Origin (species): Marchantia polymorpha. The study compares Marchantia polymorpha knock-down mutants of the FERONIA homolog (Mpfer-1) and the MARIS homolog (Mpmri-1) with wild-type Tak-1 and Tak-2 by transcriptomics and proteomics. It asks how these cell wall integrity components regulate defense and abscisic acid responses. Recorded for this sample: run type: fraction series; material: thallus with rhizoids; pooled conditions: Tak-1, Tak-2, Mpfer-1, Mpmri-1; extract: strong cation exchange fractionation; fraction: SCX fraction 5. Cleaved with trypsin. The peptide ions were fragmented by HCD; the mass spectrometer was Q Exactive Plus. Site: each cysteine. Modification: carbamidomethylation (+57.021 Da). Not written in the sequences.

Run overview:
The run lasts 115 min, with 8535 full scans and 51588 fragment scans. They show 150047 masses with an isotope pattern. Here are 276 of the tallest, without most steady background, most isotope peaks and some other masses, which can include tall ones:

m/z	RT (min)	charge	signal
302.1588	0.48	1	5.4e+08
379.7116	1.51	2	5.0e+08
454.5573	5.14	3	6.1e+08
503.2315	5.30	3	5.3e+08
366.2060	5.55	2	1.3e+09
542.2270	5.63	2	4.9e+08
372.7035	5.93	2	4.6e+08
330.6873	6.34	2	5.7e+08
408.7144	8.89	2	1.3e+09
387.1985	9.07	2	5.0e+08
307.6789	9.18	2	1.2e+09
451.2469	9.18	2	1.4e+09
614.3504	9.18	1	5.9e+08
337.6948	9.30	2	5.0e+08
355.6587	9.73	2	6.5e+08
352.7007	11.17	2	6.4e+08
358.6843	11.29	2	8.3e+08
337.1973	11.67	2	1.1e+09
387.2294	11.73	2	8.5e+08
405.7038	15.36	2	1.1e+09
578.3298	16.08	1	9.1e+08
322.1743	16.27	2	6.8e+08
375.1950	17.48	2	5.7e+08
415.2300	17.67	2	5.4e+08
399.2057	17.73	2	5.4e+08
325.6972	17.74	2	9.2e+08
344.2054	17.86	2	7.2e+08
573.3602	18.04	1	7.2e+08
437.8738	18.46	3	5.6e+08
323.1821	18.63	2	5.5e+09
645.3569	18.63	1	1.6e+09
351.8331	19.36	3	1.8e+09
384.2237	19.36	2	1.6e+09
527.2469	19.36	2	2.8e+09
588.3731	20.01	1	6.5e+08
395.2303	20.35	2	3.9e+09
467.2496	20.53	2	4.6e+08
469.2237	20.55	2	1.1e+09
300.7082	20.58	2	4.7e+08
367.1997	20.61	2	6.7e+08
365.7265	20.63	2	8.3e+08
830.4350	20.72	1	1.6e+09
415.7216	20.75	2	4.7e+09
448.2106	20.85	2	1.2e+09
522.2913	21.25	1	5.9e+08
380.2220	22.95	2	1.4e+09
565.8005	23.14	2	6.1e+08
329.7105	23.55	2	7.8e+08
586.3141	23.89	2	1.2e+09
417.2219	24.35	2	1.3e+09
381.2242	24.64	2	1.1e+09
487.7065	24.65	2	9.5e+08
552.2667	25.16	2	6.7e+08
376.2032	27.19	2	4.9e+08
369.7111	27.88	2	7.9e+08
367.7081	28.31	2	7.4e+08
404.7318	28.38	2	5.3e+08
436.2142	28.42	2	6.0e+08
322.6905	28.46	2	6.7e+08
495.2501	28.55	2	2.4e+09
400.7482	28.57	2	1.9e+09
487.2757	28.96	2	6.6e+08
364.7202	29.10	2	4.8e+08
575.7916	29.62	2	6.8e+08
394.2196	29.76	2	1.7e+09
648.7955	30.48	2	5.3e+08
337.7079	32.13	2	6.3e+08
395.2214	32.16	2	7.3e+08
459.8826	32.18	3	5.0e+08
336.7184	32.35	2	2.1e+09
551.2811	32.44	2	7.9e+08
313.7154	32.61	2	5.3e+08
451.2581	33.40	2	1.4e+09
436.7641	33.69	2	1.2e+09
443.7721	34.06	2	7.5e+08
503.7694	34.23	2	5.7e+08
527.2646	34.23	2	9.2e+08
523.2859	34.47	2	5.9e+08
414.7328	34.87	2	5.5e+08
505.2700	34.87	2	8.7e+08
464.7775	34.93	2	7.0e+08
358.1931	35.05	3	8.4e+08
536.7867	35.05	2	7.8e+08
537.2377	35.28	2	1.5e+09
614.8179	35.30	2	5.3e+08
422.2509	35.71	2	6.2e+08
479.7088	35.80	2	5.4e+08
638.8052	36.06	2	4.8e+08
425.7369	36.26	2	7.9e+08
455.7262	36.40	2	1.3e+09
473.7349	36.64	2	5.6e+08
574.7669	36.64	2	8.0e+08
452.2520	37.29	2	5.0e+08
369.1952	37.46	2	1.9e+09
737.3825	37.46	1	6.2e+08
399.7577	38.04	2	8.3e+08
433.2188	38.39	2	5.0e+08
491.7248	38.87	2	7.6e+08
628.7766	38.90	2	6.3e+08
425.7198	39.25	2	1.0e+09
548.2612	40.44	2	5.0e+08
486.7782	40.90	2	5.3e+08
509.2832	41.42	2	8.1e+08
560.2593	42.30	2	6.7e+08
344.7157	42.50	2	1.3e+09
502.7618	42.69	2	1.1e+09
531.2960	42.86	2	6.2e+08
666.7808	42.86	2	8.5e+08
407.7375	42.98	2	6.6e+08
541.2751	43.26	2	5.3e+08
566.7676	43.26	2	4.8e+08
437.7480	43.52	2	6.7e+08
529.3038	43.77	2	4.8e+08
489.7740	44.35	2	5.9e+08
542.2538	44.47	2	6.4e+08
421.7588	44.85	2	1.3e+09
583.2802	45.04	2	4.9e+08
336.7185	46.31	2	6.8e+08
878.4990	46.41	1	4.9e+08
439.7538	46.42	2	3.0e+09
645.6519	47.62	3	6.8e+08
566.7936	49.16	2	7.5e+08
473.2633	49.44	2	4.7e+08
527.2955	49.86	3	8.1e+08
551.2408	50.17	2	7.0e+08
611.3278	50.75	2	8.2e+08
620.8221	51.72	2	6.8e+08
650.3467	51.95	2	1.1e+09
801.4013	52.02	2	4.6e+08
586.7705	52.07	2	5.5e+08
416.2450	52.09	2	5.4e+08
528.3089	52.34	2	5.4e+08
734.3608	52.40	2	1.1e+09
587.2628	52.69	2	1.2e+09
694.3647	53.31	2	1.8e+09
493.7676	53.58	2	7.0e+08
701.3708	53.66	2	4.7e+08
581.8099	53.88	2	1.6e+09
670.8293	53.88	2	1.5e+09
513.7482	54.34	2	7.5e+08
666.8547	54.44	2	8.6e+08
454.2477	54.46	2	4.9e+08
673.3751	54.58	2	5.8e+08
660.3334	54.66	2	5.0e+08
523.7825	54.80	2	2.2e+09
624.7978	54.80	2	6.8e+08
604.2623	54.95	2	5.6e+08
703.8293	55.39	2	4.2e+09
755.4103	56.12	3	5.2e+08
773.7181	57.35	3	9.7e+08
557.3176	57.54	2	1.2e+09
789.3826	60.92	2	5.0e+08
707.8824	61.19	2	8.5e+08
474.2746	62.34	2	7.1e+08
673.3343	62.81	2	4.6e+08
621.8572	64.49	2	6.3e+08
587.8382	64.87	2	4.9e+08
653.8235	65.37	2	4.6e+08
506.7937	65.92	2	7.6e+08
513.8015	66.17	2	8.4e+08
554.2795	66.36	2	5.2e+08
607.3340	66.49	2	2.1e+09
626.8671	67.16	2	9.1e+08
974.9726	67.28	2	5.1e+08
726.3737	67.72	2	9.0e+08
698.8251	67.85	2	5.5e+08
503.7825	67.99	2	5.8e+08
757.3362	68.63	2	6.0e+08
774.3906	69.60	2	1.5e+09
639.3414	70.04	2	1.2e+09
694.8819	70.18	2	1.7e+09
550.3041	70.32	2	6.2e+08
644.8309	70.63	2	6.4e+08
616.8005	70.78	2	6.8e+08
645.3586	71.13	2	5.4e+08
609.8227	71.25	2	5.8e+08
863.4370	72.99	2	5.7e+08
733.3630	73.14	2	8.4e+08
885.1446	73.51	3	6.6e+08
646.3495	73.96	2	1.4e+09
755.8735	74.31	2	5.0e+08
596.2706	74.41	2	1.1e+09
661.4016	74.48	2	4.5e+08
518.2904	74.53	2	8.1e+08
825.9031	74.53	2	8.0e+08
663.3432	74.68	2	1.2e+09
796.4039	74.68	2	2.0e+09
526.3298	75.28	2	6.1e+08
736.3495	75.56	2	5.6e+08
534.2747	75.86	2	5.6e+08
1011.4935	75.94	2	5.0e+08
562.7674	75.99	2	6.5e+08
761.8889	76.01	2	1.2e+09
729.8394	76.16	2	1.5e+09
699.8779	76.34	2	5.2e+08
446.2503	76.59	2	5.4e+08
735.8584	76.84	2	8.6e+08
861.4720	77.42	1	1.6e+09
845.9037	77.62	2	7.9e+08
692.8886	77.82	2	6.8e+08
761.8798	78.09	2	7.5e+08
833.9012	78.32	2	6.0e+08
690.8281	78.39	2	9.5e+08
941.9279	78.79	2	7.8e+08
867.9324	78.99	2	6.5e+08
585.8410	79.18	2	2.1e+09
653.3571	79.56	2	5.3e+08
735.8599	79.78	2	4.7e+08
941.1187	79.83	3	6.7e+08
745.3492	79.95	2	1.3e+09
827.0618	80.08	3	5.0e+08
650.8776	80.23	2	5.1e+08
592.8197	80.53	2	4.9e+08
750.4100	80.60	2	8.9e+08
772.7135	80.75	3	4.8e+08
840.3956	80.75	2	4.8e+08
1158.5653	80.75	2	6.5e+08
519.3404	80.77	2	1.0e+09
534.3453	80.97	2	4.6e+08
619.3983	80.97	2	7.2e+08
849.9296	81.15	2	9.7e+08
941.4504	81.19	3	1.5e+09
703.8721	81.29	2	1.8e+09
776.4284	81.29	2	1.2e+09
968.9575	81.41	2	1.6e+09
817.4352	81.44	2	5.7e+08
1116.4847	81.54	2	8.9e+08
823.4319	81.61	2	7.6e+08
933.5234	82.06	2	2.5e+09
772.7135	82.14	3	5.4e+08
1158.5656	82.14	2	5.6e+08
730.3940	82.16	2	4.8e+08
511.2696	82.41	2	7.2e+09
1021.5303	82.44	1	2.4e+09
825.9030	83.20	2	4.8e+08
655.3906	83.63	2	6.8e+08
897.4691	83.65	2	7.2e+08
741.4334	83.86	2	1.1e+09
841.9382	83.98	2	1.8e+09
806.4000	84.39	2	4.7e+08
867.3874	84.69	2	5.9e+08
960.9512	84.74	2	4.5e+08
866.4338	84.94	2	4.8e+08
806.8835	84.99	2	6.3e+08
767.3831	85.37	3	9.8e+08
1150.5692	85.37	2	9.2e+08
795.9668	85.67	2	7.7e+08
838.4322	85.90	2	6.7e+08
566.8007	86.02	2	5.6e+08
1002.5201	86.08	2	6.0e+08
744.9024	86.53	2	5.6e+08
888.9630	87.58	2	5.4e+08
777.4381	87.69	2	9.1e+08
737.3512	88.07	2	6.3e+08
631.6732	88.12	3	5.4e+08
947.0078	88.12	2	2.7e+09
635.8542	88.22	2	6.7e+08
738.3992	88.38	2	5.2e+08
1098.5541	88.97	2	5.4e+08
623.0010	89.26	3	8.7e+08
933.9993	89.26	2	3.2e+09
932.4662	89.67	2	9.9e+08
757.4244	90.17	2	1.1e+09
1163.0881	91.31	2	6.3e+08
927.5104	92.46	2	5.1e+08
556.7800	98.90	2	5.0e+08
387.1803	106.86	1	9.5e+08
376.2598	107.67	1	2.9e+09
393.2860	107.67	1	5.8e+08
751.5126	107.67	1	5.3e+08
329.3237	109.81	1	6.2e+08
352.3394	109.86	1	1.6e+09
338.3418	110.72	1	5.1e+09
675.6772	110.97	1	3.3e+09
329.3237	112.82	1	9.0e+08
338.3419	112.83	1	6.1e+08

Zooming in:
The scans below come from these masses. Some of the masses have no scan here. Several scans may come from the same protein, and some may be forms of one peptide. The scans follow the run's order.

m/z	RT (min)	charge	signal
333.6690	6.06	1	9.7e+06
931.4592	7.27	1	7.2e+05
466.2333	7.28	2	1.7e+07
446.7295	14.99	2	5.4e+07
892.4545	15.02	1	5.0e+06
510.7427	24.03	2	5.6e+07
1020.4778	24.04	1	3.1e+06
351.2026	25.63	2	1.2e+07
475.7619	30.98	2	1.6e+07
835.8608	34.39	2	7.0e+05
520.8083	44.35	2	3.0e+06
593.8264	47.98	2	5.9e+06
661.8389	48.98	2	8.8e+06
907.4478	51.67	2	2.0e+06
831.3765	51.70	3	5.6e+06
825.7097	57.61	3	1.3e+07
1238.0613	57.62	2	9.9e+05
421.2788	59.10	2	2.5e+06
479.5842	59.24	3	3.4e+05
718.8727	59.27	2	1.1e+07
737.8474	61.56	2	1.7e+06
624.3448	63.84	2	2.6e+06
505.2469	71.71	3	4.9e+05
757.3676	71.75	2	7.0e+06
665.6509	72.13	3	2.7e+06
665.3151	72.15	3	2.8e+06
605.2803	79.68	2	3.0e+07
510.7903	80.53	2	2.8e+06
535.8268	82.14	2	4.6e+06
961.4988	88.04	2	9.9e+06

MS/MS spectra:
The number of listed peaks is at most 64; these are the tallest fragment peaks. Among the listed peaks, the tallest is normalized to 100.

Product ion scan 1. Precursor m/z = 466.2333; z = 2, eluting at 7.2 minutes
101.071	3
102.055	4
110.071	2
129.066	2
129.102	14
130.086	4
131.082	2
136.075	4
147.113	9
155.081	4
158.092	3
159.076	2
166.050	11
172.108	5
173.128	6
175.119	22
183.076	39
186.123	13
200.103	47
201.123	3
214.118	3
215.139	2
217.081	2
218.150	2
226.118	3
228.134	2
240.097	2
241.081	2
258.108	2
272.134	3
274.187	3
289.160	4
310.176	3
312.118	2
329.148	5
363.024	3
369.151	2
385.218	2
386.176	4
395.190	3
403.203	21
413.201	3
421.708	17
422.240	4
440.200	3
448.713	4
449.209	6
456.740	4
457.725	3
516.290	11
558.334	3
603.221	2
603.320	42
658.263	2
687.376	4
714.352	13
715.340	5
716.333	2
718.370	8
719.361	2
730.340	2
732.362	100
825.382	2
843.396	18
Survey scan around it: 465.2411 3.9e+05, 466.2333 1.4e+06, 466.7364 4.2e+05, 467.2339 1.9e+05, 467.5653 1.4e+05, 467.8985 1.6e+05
Matched peaks:
ion	m/z
y1 +R	175.119
y2 +N	289.160
y3 +N	403.203
y4 +I	516.290
y5 +S	603.320
y6 +E	732.362
b2 +AQ	200.103
b3 +E	329.148
y1-NH3	158.092
y2-NH3	272.134
y3-NH3	386.176
y6-H2O	714.352
y6-NH3	715.340
y7-NH3	843.396
y7-H2O^2+	421.708
b2-NH3	183.076
b3-NH3	312.118
a2	172.108
internal SI-CO	173.128
internal SI	201.123
internal ES	217.081
internal IN	228.134
internal QE-H2O	240.097
internal QE	258.108
Q immonium	101.071
E immonium	102.055
Call: AQESINNR - very high, 99%
Source protein: Ribosomal protein eL8/eL30/eS12/Gadd45 domain-containing protein (AXG93_2528s2050, A0A176WNZ1)

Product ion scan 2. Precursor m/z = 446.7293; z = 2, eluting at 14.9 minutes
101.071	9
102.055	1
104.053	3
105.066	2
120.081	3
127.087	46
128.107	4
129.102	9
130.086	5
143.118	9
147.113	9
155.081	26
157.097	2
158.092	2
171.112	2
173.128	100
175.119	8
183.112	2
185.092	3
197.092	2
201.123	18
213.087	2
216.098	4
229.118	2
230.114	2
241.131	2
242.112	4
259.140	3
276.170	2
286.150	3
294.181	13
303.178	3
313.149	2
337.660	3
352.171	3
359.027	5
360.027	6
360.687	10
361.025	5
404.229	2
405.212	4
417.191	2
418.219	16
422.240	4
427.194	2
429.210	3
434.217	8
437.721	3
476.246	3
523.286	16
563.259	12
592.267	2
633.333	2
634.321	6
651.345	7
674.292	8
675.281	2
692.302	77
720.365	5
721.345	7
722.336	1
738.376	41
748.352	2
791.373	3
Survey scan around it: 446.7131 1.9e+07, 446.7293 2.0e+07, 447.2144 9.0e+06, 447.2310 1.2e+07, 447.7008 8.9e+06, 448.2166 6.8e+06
Matched peaks:
ion	m/z
y1 +K	147.113
y2 +F	294.181
y3 +Q	422.240
y4 +T	523.286
y5 +Q	651.345
y6 +S	738.376
y7^2+ +P	418.219
b2 +GP	155.081
b3 +S	242.112
y1-H2O	129.102
y1-NH3	130.086
y2-H2O	276.170
y3-H2O	404.229
y3-NH3	405.212
y5-H2O	633.333
y5-NH3	634.321
y6-H2O	720.365
y6-NH3	721.345
y6-H2O^2+	360.687
a2	127.087
precursor-H2O^2+	437.721
internal PSQ	313.149
Q immonium	101.071
F immonium	120.081
Call: GPSQTQFK - very high, 99%
Source protein: Malectin-like domain-containing protein (AXG93_4492s1010, A0A176W6H4)
Probable second peptide in the scan: TVEEMQR [z=2] - y1 175.119, b2 201.123, y2 303.178, y3 434.217, y4 563.259, y5 692.302, y6 791.373

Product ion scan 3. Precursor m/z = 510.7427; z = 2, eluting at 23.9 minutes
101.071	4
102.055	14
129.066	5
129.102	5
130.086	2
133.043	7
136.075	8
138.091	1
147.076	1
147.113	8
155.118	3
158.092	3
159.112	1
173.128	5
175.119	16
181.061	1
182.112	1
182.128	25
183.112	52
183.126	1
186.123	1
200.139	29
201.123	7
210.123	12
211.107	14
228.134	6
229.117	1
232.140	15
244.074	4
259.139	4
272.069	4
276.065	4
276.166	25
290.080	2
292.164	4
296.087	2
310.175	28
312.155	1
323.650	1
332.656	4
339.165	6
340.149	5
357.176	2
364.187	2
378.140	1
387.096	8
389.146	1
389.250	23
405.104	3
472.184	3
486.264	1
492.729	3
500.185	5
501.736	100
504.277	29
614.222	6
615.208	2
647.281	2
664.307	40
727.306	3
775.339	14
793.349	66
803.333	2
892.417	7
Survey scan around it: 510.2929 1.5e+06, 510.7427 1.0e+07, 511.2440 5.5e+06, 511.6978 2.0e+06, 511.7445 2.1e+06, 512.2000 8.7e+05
Matched peaks:
ion	m/z
y1 +R	175.119
y2 +T	276.166
y3 +I	389.250
y4 +D	504.277
y5 +C	664.307
y5^2+	332.656
y6 +E	793.349
y7 +V	892.417
b2 +QV	228.134
b3 +E	357.176
y1-NH3	158.092
y2-NH3	259.139
y4-H2O	486.264
y5-NH3	647.281
y5-H2O^2+	323.650
y6-H2O	775.339
b2-H2O	210.123
b2-NH3	211.107
b3-H2O	339.165
b3-NH3	340.149
b5-H2O	614.222
b5-NH3	615.208
b6-H2O	727.306
a1	101.071
a2	200.139
precursor-H2O^2+	501.736
internal VE-CO	201.123
internal VE	229.117
internal EC-H2O	272.069
internal CD	276.065
internal EC	290.080
internal ECD-H2O	387.096
internal VEC	389.146
internal ECD	405.104
E immonium	102.055
C(cam) immonium	133.043
Call: QVECDITR - very high, 99%
Source protein: Malectin-like domain-containing protein (AXG93_4492s1010, A0A176W6H4)

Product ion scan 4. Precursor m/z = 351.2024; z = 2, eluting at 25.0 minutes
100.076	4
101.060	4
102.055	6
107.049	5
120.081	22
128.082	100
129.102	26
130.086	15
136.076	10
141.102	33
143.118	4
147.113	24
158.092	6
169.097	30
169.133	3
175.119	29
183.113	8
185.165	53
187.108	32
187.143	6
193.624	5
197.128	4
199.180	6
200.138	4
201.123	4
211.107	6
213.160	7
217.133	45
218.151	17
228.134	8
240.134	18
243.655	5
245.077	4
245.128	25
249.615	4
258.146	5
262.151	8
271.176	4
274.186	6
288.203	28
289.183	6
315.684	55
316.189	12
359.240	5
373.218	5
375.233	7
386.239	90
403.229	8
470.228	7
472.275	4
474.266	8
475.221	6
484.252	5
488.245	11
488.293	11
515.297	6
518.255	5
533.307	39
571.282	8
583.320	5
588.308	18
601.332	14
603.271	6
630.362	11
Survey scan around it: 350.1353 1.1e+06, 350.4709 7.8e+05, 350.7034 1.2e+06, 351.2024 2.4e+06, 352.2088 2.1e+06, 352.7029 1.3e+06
Matched peaks:
ion	m/z
y1 +K	147.113
y2 +A	218.151
y4 +PA	386.239
y4^2+	193.624
y5 +F	533.307
y6 +P	630.362
y6^2+	315.684
b2 +AP	169.097
b5 +FPA	484.252
y1-H2O	129.102
y1-NH3	130.086
y2-H2O	200.138
y2-NH3	201.123
y3-H2O	271.176
a2	141.102
internal PAA	240.134
F immonium	120.081
Call: APFPAAK - very high, 99%
Source protein: Malectin-like domain-containing protein (AXG93_4492s1010, A0A176W6H4)

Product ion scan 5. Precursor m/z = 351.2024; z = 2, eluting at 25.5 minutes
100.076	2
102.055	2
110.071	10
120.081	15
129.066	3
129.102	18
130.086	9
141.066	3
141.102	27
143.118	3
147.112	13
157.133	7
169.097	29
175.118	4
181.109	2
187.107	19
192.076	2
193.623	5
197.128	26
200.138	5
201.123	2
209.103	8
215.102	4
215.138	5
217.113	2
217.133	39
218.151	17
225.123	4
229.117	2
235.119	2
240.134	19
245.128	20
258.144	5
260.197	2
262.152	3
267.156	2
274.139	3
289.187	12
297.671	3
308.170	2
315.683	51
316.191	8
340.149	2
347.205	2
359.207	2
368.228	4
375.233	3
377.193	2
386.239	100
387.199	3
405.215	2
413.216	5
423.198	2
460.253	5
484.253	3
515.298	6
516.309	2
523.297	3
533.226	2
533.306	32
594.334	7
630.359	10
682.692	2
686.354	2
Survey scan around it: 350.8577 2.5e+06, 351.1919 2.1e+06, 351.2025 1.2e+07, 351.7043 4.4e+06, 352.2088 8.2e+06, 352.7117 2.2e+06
The same precursor as scan 4. The peaks in common include that scan's b5, y1, y2, y4, y4^2+, y5, y6 and y6^2+.
Matched peaks:
ion	m/z
y1 +K	147.112
y2 +A	218.151
y3 +A	289.187
y4 +P	386.239
y4^2+	193.623
y5 +F	533.306
y5^2+	267.156
y6 +P	630.359
y6^2+	315.683
b2 +AP	169.097
b4 +FP	413.216
b5 +A	484.253
y1-H2O	129.102
y1-NH3	130.086
y2-H2O	200.138
y2-NH3	201.123
y4-H2O	368.228
a2	141.102
internal PF-CO	217.133
internal PAA	240.134
internal PF	245.128
internal FPAA	387.199
F immonium	120.081
Call: APFPAAK - very high, 99%
Source protein: Malectin-like domain-containing protein (AXG93_4492s1010, A0A176W6H4)

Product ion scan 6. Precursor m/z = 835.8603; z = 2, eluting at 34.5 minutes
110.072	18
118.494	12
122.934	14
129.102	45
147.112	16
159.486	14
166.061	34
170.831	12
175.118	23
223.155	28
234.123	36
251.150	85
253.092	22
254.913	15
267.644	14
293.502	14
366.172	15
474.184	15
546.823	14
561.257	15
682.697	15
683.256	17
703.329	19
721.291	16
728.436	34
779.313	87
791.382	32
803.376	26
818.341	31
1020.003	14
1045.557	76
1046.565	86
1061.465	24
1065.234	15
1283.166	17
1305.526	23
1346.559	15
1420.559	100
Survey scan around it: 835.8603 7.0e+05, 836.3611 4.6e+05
Matched peaks:
ion	m/z
y1 +R	175.118
y4 +QEE	561.257
y6 +LE	803.376
y8 +EE	1061.465
y10 +ED	1305.526
y11 +D	1420.559
y12^2+ +H	779.313
b2 +LH	251.150
b3 +D	366.172
b6-H2O	721.291
a2	223.155
internal HD	253.092
H immonium	110.072
Call: LHDEDEELEQEER - very high, 98%
Source protein: Citrate transporter-like domain-containing protein (AXG93_2145s1950, A0A176W0B7)

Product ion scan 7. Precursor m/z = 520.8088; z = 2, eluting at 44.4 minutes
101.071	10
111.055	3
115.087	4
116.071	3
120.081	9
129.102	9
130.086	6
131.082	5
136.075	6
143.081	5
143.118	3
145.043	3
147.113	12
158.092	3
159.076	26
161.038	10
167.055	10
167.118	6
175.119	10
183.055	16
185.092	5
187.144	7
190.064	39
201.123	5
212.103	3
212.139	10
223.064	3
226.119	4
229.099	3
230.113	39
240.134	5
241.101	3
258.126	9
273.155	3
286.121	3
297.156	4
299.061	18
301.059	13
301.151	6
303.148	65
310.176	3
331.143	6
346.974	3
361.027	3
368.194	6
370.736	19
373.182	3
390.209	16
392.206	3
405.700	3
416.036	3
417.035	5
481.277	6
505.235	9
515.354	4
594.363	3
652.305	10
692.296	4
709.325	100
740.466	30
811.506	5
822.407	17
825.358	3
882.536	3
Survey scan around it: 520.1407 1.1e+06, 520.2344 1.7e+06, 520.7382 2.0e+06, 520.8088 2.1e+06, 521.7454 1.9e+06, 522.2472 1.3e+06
Matched peaks:
ion	m/z
y1 +K	147.113
y5	515.354
y7 +PQ	740.466
y7^2+	370.736
y8 +A	811.506
y9 +A	882.536
b2 +TG	159.076
b3 +A	230.113
b4 +A	301.151
y1-H2O	129.102
y1-NH3	130.086
b3-H2O	212.103
a2	131.082
a4	273.155
internal AAP	240.134
internal APQ	297.156
internal AAPQ	368.194
internal PQAAL	481.277
internal PQAALL	594.363
Q immonium	101.071
Call: TGAAPQAALLK - very high, 99%
Source protein: ZZ-type domain-containing protein (AXG93_4368s2420, A0A176VZR7)

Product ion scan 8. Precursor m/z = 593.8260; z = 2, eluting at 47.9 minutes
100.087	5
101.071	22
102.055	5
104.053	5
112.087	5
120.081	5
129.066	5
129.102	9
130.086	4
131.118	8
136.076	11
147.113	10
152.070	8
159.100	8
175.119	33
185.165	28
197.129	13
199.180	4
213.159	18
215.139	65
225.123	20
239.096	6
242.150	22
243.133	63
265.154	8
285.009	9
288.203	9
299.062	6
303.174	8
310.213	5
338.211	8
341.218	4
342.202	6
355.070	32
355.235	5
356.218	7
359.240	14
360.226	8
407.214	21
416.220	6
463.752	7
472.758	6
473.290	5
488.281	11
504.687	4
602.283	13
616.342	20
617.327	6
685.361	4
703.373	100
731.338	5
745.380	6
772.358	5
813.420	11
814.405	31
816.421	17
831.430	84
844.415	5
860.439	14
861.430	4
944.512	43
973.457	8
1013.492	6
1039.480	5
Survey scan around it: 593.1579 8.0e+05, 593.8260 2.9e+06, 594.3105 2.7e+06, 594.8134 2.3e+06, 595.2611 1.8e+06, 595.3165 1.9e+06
Matched peaks:
ion	m/z
y1 +R	175.119
y2 +L	288.203
y3 +A	359.240
y4 +E	488.281
y5 +Q	616.342
y6 +S	703.373
y7 +Q	831.430
y7^2+	416.220
y8 +I	944.512
y8^2+	472.758
b2 +EL	243.133
b3 +I	356.218
y6-H2O	685.361
y7-H2O	813.420
y7-NH3	814.405
y7-H2O^2+	407.214
y8-H2O^2+	463.752
b2-H2O	225.123
b3-H2O	338.211
a1	102.055
a2	215.139
internal IQ	242.150
internal LIQ	355.235
Q immonium	101.071
R-NH3 immonium	112.087
Call: ELIQSQEALR - very high, 99%
Source protein: ZZ-type domain-containing protein (AXG93_4368s2420, A0A176VZR7)

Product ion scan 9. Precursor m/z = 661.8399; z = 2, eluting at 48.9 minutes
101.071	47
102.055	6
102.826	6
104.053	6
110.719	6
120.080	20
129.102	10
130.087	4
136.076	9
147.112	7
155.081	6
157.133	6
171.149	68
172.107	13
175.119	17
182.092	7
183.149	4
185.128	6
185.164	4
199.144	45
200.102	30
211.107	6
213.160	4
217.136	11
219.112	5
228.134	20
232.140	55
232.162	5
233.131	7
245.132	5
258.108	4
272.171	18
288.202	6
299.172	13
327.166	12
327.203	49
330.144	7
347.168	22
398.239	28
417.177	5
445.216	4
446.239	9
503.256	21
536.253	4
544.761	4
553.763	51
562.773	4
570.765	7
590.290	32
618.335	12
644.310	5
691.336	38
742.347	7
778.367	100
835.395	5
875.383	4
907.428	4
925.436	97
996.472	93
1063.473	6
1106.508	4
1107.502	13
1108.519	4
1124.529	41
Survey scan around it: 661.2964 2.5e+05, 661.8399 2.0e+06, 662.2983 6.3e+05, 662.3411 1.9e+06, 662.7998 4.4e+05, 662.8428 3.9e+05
Matched peaks:
ion	m/z
y1 +R	175.119
y2 +G	232.140
y3 +D	347.168
y4 +V	446.239
y5 +G	503.256
y6 +S	590.290
y7 +T	691.336
y8 +S	778.367
y9 +F	925.436
y10 +A	996.472
y11 +Q	1124.529
y11^2+	562.773
b2 +VV	199.144
b3 +Q	327.203
b4 +A	398.239
y3-NH3	330.144
y9-H2O	907.428
y11-NH3	1107.502
y11-H2O^2+	553.763
a2	171.149
internal QA-CO	172.107
internal QA	200.102
internal AF	219.112
internal VQ	228.134
internal VQA	299.172
Q immonium	101.071
F immonium	120.080
Call: VVQAFSTSGVDGR - very high, 99%
Source protein: Actin-related protein 2/3 complex subunit (Mp_4g20510, A0AAF6BBZ8)

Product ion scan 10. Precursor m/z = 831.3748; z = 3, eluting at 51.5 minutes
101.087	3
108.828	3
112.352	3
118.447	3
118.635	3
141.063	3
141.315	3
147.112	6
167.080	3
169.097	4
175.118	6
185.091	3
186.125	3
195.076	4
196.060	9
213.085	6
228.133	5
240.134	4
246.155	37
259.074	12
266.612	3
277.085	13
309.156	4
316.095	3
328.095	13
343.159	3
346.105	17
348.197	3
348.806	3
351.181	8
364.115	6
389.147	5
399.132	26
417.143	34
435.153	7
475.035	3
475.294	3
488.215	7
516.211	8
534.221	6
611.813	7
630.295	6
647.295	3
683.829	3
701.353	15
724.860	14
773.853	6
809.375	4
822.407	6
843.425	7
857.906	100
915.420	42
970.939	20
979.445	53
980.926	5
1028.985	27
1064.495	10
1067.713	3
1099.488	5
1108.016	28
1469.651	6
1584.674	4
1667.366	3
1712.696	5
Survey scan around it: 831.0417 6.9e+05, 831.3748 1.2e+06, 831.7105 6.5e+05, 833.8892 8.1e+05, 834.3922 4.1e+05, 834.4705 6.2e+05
Matched peaks:
ion	m/z
y1 +R	175.118
y2 +A	246.155
y15^2+	773.853
y16^2+ +A	809.375
y17^2+ +P	857.906
y18^2+ +D	915.420
y19^2+ +Q	979.445
y20^2+ +V	1028.985
y21^2+ +A	1064.495
y22^2+ +S	1108.016
b2 +EM(+15.99)	277.085
b3 +S	364.115
b4 +A	435.153
b5 +V	534.221
y19-NH3^2+	970.939
b2-CH4SO	213.085
b2-H2O	259.074
b3-H2O	346.105
b4-H2O	417.143
b5-H2O	516.211
internal PA	169.097
internal VQ	228.133
internal VQD	343.159
Call: EM(+15.99)SAVQDPASAAASQANREEADAR isolated at M+1 - high, 90%
Source protein: RRM domain-containing protein (AXG93_2167s1110, A0A176W5I1)

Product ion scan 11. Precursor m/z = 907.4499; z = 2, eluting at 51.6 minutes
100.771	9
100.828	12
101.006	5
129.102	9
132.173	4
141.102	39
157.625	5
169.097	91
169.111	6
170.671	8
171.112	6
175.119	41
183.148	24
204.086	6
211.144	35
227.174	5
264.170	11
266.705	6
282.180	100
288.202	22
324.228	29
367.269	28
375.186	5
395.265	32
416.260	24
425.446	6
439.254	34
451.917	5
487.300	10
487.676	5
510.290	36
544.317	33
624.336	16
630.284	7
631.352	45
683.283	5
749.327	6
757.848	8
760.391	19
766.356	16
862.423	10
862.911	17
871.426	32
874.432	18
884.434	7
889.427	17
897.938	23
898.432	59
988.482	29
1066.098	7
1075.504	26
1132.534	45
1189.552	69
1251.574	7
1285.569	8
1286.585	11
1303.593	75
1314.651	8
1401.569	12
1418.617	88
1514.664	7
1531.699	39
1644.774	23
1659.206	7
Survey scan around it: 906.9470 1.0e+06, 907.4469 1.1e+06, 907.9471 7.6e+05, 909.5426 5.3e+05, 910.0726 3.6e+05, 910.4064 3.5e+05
Matched peaks:
ion	m/z
y1 +R	175.119
y2 +L	288.202
y3 +Q	416.260
y4 +A	487.300
y5 +G	544.317
y6 +S	631.352
y7 +E	760.391
y8 +N	874.432
y9 +N	988.482
y10 +S	1075.504
y11 +G	1132.534
y12 +G	1189.552
y13 +N	1303.593
y14 +D	1418.617
y15 +L	1531.699
y15^2+	766.356
y16 +L	1644.774
y17^2+ +P	871.426
b2 +AP	169.097
b3 +L	282.180
b4 +L	395.265
b5 +D	510.290
b6 +N	624.336
y13-H2O	1285.569
y13-NH3	1286.585
y15-NH3	1514.664
y15-NH3^2+	757.848
y17-H2O^2+	862.423
y17-NH3^2+	862.911
b3-H2O	264.170
b13-H2O	1251.574
a2	141.102
a4	367.269
precursor-H2O^2+	897.938
precursor-NH3^2+	898.432
internal PL-CO	183.148
internal PL	211.144
internal LL	227.174
internal PLL	324.228
internal PLLD	439.254
Call: APLLDNGGSNNESGAQLR isolated at M+1 - very high, 99%
Source protein: Citrate transporter-like domain-containing protein (AXG93_2145s1950, A0A176W0B7)

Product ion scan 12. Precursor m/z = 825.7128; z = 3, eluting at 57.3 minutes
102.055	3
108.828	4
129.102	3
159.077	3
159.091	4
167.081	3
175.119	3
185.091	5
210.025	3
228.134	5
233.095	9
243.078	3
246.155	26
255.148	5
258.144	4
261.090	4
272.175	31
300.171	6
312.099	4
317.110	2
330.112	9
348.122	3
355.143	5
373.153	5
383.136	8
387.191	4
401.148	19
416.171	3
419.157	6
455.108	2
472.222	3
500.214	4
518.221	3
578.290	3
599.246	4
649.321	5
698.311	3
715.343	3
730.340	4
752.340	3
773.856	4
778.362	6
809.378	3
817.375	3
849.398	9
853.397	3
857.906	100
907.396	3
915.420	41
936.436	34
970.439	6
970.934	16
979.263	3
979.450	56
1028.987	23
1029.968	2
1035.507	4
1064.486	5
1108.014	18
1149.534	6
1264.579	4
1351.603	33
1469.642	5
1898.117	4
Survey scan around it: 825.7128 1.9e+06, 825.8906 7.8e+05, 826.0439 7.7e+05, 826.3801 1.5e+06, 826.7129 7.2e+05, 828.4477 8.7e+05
Matched peaks:
ion	m/z
y1 +R	175.119
y2 +A	246.155
y14^2+	730.340
y15^2+ +S	773.856
y16^2+ +A	809.378
y17^2+ +P	857.906
y18^2+ +D	915.420
y19^2+ +Q	979.450
y20^2+ +V	1028.987
y21^2+ +A	1064.486
y22^2+ +S	1108.014
b2 +EM	261.090
b3 +S	348.122
b4 +A	419.157
b5 +V	518.221
y17-NH3^2+	849.398
y19-H2O^2+	970.439
y19-NH3^2+	970.934
b2-H2O	243.078
b3-H2O	330.112
b4-H2O	401.148
b5-H2O	500.214
a1	102.055
a2	233.095
internal SA	159.077
internal VQ	228.134
internal SAV	258.144
Call: EMSAVQDPASAAASQANREEADAR - high, 90%
Source protein: RRM domain-containing protein (AXG93_2167s1110, A0A176W5I1)
Probable second peptide in the scan: WISDNVSAEASSQTR [z=2] - b2 300.171, y5 578.290, y6 649.321, b6 715.343, y7 778.362, y9 936.436, y10 1035.507, y12 1264.579, y13 1351.603

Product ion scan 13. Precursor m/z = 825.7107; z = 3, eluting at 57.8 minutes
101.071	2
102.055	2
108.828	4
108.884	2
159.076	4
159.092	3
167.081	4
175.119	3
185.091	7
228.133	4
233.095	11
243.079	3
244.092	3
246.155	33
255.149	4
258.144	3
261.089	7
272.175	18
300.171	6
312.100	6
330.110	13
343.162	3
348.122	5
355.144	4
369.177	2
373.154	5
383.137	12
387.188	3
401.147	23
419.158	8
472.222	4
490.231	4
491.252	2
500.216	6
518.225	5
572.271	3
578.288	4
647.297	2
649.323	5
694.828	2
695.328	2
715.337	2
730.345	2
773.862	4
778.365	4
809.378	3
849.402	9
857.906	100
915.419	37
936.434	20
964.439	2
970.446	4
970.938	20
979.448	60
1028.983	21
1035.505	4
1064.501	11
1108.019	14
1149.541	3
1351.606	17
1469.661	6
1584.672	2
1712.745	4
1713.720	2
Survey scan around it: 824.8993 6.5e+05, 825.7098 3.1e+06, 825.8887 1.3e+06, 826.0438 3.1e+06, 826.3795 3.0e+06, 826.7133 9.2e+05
The same precursor as scan 12. Recurring here: scan 12's y15^2+, y16^2+, y17^2+, y18^2+, y19^2+, y20^2+, y21^2+ and y22^2+.
Matched peaks:
ion	m/z
y1 +R	175.119
y2 +A	246.155
y13^2+	694.828
y14^2+ +A	730.345
y15^2+ +S	773.862
y16^2+ +A	809.378
y17^2+ +P	857.906
y18^2+ +D	915.419
y19^2+ +Q	979.448
y20^2+ +V	1028.983
y21^2+ +A	1064.501
y22^2+ +S	1108.019
b2 +EM	261.089
b3 +S	348.122
b4 +A	419.158
b5 +V	518.225
y19-H2O^2+	970.446
y19-NH3^2+	970.938
b2-H2O	243.079
b3-H2O	330.110
b4-H2O	401.147
b5-H2O	500.216
a1	102.055
a2	233.095
a5	490.231
internal SA	159.076
internal VQ	228.133
internal QD	244.092
internal SAV	258.144
internal VQD	343.162
Q immonium	101.071
y13^2+ iso1	695.328
Call: EMSAVQDPASAAASQANREEADAR - very high, 99%
Source protein: RRM domain-containing protein (AXG93_2167s1110, A0A176W5I1)
Probable second peptide in the scan: WISDNVSAEASSQTR [z=2] - b2 300.171, y4 491.252, y5 578.288, y6 649.323, b6 715.337, y7 778.365, y8 849.402, y9 936.434, y10 1035.505, y11 1149.541, y13 1351.606

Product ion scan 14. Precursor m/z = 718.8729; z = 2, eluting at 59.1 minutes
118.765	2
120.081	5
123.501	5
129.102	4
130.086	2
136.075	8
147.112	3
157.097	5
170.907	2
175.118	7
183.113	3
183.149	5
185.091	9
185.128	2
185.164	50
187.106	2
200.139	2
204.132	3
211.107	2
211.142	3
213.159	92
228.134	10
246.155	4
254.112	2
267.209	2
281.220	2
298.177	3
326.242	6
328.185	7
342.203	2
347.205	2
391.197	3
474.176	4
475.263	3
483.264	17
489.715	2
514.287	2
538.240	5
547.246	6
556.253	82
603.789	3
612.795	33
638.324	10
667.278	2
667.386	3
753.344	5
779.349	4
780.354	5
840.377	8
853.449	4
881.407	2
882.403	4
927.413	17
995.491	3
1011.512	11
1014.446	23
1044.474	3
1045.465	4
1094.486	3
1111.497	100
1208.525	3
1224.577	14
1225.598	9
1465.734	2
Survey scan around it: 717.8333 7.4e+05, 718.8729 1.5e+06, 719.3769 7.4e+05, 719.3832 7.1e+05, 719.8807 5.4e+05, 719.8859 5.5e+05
Matched peaks:
ion	m/z
y1 +R	175.118
y2 +A	246.155
y3 +T	347.205
y4 +Q	475.263
y5 +Y	638.324
y6 +D	753.344
y7 +S	840.377
y8 +S	927.413
y9 +S	1014.446
y10 +P	1111.497
y10^2+	556.253
y11 +L	1224.577
y11^2+	612.795
b2 +IV	213.159
b3 +L	326.242
y10-H2O^2+	547.246
y11-H2O^2+	603.789
a2	185.164
internal PS-CO	157.097
internal LP-CO	183.149
internal PS	185.091
internal LP	211.142
internal LPS	298.177
Y immonium	136.075
Call: IVLPSSSDYQTAR - very high, 99%
Source protein: FAD-binding PCMH-type domain-containing protein (AXG93_1660s1520, A0A176VSI4)
Probable second peptide in the scan: IVDVGTGEALPPNR [z=2] - b3 328.185, y4 483.264, y6 667.386, y8 853.449, y10 1011.512

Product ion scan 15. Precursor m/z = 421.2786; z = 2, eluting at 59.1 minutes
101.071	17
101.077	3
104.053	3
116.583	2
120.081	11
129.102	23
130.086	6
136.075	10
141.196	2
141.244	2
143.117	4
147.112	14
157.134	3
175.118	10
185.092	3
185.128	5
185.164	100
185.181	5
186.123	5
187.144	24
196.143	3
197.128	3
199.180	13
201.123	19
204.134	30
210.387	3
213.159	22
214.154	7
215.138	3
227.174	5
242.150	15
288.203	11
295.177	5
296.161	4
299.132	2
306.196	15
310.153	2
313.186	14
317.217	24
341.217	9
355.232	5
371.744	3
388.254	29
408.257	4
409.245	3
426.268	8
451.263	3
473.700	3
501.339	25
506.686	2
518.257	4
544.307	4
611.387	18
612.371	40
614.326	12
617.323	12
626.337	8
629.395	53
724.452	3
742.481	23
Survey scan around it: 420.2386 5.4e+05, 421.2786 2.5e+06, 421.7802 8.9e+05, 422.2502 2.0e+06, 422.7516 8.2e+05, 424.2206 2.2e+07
Matched peaks:
ion	m/z
y1 +K	147.112
y2 +G	204.134
y3 +L	317.217
y4 +A	388.254
y5 +I	501.339
y6 +Q	629.395
y7 +L	742.481
y7^2+	371.744
b2 +VL	213.159
b3 +Q	341.217
y1-H2O	129.102
y1-NH3	130.086
y2-H2O	186.123
y6-NH3	612.371
a2	185.164
internal IA-CO	157.134
internal IA	185.128
internal LQ-CO	214.154
internal LQ	242.150
internal QIA	313.186
internal LQI	355.232
internal LQIA	426.268
Q immonium	101.071
Call: VLQIALGK - very high, 99%
Source protein: Ribosome assembly factor mrt4 (AXG93_4170s1060, A0A176VNW3)

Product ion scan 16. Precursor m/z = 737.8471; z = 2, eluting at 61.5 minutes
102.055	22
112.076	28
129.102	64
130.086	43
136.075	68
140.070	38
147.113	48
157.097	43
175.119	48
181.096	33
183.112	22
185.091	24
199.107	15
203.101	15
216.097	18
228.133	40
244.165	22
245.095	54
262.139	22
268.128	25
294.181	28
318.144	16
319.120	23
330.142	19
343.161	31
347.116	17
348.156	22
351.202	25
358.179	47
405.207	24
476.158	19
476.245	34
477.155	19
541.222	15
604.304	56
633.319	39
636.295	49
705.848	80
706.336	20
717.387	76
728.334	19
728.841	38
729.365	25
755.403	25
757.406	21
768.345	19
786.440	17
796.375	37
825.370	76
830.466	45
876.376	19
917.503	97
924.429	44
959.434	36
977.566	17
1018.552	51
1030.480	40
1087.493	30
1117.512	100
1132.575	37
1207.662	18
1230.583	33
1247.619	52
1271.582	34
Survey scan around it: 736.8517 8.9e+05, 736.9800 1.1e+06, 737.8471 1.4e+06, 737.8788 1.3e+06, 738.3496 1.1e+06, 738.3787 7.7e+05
Matched peaks:
ion	m/z
y1 +K	147.113
y2 +D	262.139
y6	633.319
y7 +Y	796.375
y9 +AY	1030.480
y10 +S	1117.512
b2 +M(+15.99)P	245.095
b3 +L	358.179
y1-H2O	129.102
y1-NH3	130.086
b2-CH4SO	181.096
b3-CH4SO	294.181
precursor-CH4SO^2+	705.848
precursor-H2O^2+	728.841
Y immonium	136.075
Call: M(+15.99)PLSAYYGSNLDK - very high, 99%
Source protein: FAD-binding PCMH-type domain-containing protein (AXG93_1660s1520, A0A176VSI4)
Probable second peptide in the scan: AGVDNTSLLQATER [z=2] - y1 175.119, b3 228.133, b4 343.161, y3 405.207, y4 476.245, y5 604.304, y6 717.387, y7 830.466, y8 917.503, y9 1018.552, y11 1247.619

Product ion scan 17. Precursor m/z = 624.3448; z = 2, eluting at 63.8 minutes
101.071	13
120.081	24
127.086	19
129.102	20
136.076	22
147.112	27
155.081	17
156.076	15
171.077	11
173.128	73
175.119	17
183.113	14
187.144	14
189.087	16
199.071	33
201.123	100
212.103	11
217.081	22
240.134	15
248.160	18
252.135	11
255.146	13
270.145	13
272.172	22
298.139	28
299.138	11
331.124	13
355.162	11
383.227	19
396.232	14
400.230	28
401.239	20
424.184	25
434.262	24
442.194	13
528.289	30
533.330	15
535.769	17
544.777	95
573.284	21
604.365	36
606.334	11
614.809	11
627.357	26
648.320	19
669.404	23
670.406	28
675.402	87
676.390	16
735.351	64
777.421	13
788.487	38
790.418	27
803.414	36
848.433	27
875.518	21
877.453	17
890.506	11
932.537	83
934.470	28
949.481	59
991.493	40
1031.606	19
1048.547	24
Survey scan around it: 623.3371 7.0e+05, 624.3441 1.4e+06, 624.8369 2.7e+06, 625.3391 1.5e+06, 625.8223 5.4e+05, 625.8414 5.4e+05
Matched peaks:
ion	m/z
y1 +K	147.112
y4 +SSI	434.262
y5 +V	533.330
y6 +A	604.365
y7 +A	675.402
y8 +I	788.487
y9 +S	875.518
y10 +G	932.537
y11 +V	1031.606
b2 +ES	217.081
b6	573.284
y1-H2O	129.102
b2-H2O	199.071
b3-H2O	298.139
b4-H2O	355.162
b5-H2O	442.194
a2	189.087
Call: ESVGSIAAVSSIK - very high, 99%
Source protein: ZZ-type domain-containing protein (AXG93_4368s2420, A0A176VZR7)

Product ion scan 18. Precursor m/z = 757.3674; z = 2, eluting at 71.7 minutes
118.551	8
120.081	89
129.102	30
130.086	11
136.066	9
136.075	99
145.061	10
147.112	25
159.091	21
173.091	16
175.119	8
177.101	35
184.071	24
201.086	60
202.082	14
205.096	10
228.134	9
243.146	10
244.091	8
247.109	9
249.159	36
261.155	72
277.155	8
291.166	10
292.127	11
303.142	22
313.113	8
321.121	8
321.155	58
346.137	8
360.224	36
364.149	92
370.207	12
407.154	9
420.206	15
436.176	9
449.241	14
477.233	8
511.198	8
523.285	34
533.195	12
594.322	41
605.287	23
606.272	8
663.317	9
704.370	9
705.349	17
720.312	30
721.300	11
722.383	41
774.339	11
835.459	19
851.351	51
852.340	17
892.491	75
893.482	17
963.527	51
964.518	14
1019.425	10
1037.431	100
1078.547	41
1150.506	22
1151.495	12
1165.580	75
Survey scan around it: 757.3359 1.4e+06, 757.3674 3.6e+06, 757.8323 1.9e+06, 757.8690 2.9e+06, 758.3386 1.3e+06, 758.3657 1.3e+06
Matched peaks:
ion	m/z
y1 +K	147.112
y2 +N	261.155
y3 +V	360.224
y4 +Y	523.285
y5 +A	594.322
y6 +Q	722.383
y7 +I	835.459
y8 +G	892.491
y9 +A	963.527
y10 +D	1078.547
y11 +S	1165.580
b2 +GS	145.061
b3 +G	202.082
b5 +FS	436.176
y1-H2O	129.102
y1-NH3	130.086
y2-H2O	243.146
y6-NH3	705.349
b3-H2O	184.071
b6-H2O	533.195
b9-H2O	774.339
internal GF-CO	177.101
internal GF	205.096
internal DAG	244.091
internal SGF	292.127
internal AGIQ	370.207
internal GFSD	407.154
F immonium	120.081
Y immonium	136.075
Call: GSGFSDAGIQAYVNK - very high, 99%
Source protein: FAD-binding PCMH-type domain-containing protein (AXG93_1660s1520, A0A176VSI4)

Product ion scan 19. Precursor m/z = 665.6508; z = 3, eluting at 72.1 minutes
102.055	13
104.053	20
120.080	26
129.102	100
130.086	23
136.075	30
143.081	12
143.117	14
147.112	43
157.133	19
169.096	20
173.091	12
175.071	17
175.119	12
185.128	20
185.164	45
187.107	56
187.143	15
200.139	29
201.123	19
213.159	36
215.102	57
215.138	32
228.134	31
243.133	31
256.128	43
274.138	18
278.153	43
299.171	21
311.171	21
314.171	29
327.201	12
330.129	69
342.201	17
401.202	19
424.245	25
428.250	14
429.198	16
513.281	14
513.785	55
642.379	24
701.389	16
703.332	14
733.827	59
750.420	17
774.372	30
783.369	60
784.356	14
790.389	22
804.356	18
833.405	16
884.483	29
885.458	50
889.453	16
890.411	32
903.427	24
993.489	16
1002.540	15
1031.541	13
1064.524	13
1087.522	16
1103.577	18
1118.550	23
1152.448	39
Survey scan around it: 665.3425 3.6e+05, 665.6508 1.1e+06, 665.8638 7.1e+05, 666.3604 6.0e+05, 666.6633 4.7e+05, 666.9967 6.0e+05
Matched peaks:
ion	m/z
y1 +K	147.112
y2 +M	278.153
y8	993.489
y9 +A	1064.524
y13^2+	733.827
y14^2+ +V	783.369
y16^2+ +DV	890.411
b2 +VD	215.102
b3 +D	330.129
b4 +V	429.198
y1-H2O	129.102
y1-NH3	130.086
y14-H2O^2+	774.372
a2	187.107
a4	401.202
internal DVV	314.171
E immonium	102.055
M immonium	104.053
Call: VDDVVTDDAASKELEEMK isolated at M+1 - high, 90%
Source protein: RRM domain-containing protein (AXG93_2167s1110, A0A176W5I1)

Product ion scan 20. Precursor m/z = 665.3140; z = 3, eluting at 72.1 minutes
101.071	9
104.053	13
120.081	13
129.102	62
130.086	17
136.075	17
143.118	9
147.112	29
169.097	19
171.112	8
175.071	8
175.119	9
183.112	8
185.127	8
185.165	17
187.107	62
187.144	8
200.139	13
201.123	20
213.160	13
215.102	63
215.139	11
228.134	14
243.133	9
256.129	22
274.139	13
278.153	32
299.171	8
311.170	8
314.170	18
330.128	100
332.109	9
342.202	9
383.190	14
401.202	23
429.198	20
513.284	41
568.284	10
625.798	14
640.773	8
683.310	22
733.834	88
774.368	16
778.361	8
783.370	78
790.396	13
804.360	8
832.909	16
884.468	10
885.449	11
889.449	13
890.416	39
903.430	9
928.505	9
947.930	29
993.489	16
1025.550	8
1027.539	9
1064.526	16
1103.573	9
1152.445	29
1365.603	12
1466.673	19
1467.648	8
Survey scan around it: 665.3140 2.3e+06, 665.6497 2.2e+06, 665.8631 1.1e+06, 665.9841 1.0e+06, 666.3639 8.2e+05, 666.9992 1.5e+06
Matched peaks:
ion	m/z
y1 +K	147.112
y2 +M	278.153
y6	778.361
y8 +SK	993.489
y9 +A	1064.526
y10^2+ +A	568.284
y11^2+ +D	625.798
y12 +D	1365.603
y12^2+	683.310
y13 +T	1466.673
y13^2+	733.834
y14^2+ +V	783.370
y15^2+ +V	832.909
y16^2+ +D	890.416
y17^2+ +D	947.930
b2 +VD	215.102
b3 +D	330.128
b4 +V	429.198
y1-H2O	129.102
y1-NH3	130.086
y14-H2O^2+	774.368
a2	187.107
a4	401.202
internal VT-H2O	183.112
internal VT	201.123
internal EL-CO	215.139
internal EL	243.133
internal DVV	314.170
internal TDD	332.109
M immonium	104.053
Call: VDDVVTDDAASKELEEMK - very high, 99%
Source protein: RRM domain-containing protein (AXG93_2167s1110, A0A176W5I1)

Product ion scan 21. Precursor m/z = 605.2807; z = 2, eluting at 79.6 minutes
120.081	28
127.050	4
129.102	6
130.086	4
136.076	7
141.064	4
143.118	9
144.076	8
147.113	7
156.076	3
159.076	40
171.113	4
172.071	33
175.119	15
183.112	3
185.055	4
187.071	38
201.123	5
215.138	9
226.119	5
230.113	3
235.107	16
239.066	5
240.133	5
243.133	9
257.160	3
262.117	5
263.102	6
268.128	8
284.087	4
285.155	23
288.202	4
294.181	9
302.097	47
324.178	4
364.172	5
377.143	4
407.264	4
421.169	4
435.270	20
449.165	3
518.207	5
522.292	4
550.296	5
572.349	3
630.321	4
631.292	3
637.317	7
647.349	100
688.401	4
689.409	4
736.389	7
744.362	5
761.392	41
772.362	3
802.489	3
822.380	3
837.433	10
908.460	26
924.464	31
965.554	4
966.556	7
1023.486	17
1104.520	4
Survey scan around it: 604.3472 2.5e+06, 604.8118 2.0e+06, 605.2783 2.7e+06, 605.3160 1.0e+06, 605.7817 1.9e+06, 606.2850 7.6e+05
Matched peaks:
ion	m/z
y1 +R	175.119
y2 +L	288.202
y3 +F	435.270
y4 +D	550.296
y5 +P	647.349
y5^2+	324.178
y6 +N	761.392
y7 +F	908.460
y8 +D	1023.486
b2 +DA	187.071
b3 +D	302.097
b4 +F	449.165
y5-NH3	630.321
y6-NH3	744.362
b3-H2O	284.087
a2	159.076
a4	421.169
internal DF-CO	235.107
internal FN	262.117
internal DF	263.102
internal DFN	377.143
F immonium	120.081
Call: DADFNPDFLR - very high, 99%
Source protein: Trm112p-like protein (AXG93_496s1310, A0A176VS12)

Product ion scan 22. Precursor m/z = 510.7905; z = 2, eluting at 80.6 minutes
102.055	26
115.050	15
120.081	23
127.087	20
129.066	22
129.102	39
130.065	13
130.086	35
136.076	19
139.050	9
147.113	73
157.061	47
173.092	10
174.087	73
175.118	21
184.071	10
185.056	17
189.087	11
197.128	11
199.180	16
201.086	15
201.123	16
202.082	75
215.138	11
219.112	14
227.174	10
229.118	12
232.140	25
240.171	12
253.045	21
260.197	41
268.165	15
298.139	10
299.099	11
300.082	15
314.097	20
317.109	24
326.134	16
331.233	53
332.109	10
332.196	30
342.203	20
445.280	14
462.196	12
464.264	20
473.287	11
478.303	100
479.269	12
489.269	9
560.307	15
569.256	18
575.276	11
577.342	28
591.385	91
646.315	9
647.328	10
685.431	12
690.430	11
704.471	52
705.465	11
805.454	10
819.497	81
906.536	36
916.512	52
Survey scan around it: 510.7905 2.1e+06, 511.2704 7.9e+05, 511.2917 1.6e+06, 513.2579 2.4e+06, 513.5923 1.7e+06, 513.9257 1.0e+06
Matched peaks:
ion	m/z
y1 +K	147.113
y2 +L	260.197
y3 +A	331.233
y4 +F	478.303
y5 +L	591.385
y6 +L	704.471
y7 +D	819.497
y8 +S	906.536
b2 +NS	202.082
b3 +D	317.109
y1-H2O	129.102
y1-NH3	130.086
b2-H2O	184.071
b2-NH3	185.056
b3-H2O	299.099
b3-NH3	300.082
a2	174.087
internal LL-CO	199.180
internal DL-CO	201.123
internal FA	219.112
internal LL	227.174
internal DL	229.118
internal LFA	332.196
internal DLL	342.203
internal LLFA	445.280
internal DLLF	489.269
F immonium	120.081
Call: NSDLLFALK - very high, 99%
Source protein: FAD-binding PCMH-type domain-containing protein (AXG93_1660s1520, A0A176VSI4)

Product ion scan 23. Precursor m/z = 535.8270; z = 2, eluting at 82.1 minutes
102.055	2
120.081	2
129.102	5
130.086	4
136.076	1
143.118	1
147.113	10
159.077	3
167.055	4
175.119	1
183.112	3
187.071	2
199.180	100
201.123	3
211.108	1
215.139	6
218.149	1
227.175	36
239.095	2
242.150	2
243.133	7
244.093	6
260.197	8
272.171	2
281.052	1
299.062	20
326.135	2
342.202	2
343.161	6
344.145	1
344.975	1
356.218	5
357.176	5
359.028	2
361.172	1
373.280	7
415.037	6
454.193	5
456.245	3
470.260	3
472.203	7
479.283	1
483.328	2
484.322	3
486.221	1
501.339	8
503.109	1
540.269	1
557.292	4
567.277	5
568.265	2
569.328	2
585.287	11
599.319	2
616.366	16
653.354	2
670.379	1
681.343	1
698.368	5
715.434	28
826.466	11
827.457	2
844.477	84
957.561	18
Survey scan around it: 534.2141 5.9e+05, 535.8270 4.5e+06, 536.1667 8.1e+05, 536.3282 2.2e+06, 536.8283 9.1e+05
Matched peaks:
ion	m/z
y1 +K	147.113
y2 +L	260.197
y3 +L	373.280
y4 +Q	501.339
y5 +D	616.366
y6 +V	715.434
y7 +E	844.477
y8 +L	957.561
y8^2+	479.283
b2 +LL	227.175
b3 +E	356.218
b6 +VDQ	698.368
y1-H2O	129.102
y1-NH3	130.086
y4-H2O	483.328
y7-H2O	826.466
y7-NH3	827.457
b6-NH3	681.343
a2	199.180
a6	670.379
internal LE-CO	215.139
internal QL	242.150
internal LE	243.133
internal DQ	244.093
internal EVD-H2O	326.135
internal LEV	342.202
internal VDQ	343.161
internal EVD	344.145
internal DQL	357.176
internal VDQL	456.245
internal DQLL	470.260
internal EVDQ	472.203
E immonium	102.055
Call: LLEVDQLLK - very high, 99%
Source protein: ZZ-type domain-containing protein (AXG93_4368s2420, A0A176VZR7)

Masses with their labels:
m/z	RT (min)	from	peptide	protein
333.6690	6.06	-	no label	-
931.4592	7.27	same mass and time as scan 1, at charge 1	AQESINNR	Ribosomal protein eL8/eL30/eS12/Gadd45 domain-containing protein (A0A176WNZ1)
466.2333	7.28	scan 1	AQESINNR	Ribosomal protein eL8/eL30/eS12/Gadd45 domain-containing protein (A0A176WNZ1)
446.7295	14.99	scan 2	GPSQTQFK	Malectin-like domain-containing protein (A0A176W6H4)
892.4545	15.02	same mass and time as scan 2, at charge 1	GPSQTQFK	Malectin-like domain-containing protein (A0A176W6H4)
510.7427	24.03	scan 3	QVECDITR	Malectin-like domain-containing protein (A0A176W6H4)
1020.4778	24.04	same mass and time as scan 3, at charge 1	QVECDITR	Malectin-like domain-containing protein (A0A176W6H4)
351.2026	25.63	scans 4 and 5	APFPAAK	Malectin-like domain-containing protein (A0A176W6H4)
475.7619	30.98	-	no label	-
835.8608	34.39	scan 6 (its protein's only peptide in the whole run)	LHDEDEELEQEER	Citrate transporter-like domain-containing protein (A0A176W0B7) (rests on one peptide)
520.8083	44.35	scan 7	TGAAPQAALLK	ZZ-type domain-containing protein (A0A176VZR7)
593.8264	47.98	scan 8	ELIQSQEALR	ZZ-type domain-containing protein (A0A176VZR7)
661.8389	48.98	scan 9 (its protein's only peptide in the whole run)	VVQAFSTSGVDGR	Actin-related protein 2/3 complex subunit (A0AAF6BBZ8) (rests on one peptide)
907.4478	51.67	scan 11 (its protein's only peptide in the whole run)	APLLDNGGSNNESGAQLR isolated at M+1	Citrate transporter-like domain-containing protein (A0A176W0B7) (rests on one peptide)
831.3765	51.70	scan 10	EM(+15.99)SAVQDPASAAASQANREEADAR isolated at M+1	RRM domain-containing protein (A0A176W5I1)
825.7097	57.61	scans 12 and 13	EMSAVQDPASAAASQANREEADAR	RRM domain-containing protein (A0A176W5I1)
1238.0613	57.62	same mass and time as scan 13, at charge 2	EMSAVQDPASAAASQANREEADAR	RRM domain-containing protein (A0A176W5I1)
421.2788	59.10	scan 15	VLQIALGK	Ribosome assembly factor mrt4 (A0A176VNW3)
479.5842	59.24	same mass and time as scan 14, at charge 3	IVLPSSSDYQTAR	FAD-binding PCMH-type domain-containing protein (A0A176VSI4)
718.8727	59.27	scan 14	IVLPSSSDYQTAR	FAD-binding PCMH-type domain-containing protein (A0A176VSI4)
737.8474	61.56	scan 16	M(+15.99)PLSAYYGSNLDK	FAD-binding PCMH-type domain-containing protein (A0A176VSI4)
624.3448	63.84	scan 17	ESVGSIAAVSSIK	ZZ-type domain-containing protein (A0A176VZR7)
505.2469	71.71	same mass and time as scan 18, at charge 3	GSGFSDAGIQAYVNK	FAD-binding PCMH-type domain-containing protein (A0A176VSI4)
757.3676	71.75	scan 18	GSGFSDAGIQAYVNK	FAD-binding PCMH-type domain-containing protein (A0A176VSI4)
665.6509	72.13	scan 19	VDDVVTDDAASKELEEMK isolated at M+1	RRM domain-containing protein (A0A176W5I1)
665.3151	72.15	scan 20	VDDVVTDDAASKELEEMK	RRM domain-containing protein (A0A176W5I1)
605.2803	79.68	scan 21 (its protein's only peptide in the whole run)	DADFNPDFLR	Trm112p-like protein (A0A176VS12) (rests on one peptide)
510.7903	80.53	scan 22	NSDLLFALK	FAD-binding PCMH-type domain-containing protein (A0A176VSI4)
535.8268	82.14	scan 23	LLEVDQLLK	ZZ-type domain-containing protein (A0A176VZR7)
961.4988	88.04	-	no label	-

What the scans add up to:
- Scans 2, 3, 4 and 5: 3 peptides of Malectin-like domain-containing protein (AXG93_4492s1010, A0A176W6H4). These scans cover residues 90-97, 101-107 and 119-126 of its 176 residues.
- Scans 6 and 11: 2 peptides of Citrate transporter-like domain-containing protein (AXG93_2145s1950, A0A176W0B7). These scans cover residues 278-295 and 518-530 of its 871 residues.
- Scans 7, 8, 17 and 23: 4 peptides of ZZ-type domain-containing protein (AXG93_4368s2420, A0A176VZR7). These scans cover residues 460-469, 850-858, 1032-1042 and 1087-1099 of its 1287 residues.
- Scans 10, 12, 13, 19 and 20: 2 peptides of RRM domain-containing protein (AXG93_2167s1110, A0A176W5I1). These scans cover residues 35-52 and 75-98 of its 228 residues.
- Scans 14, 16, 18 and 22: 4 peptides of FAD-binding PCMH-type domain-containing protein (AXG93_1660s1520, A0A176VSI4). These scans cover residues 120-132, 286-294, 437-451 and 536-548 of its 571 residues.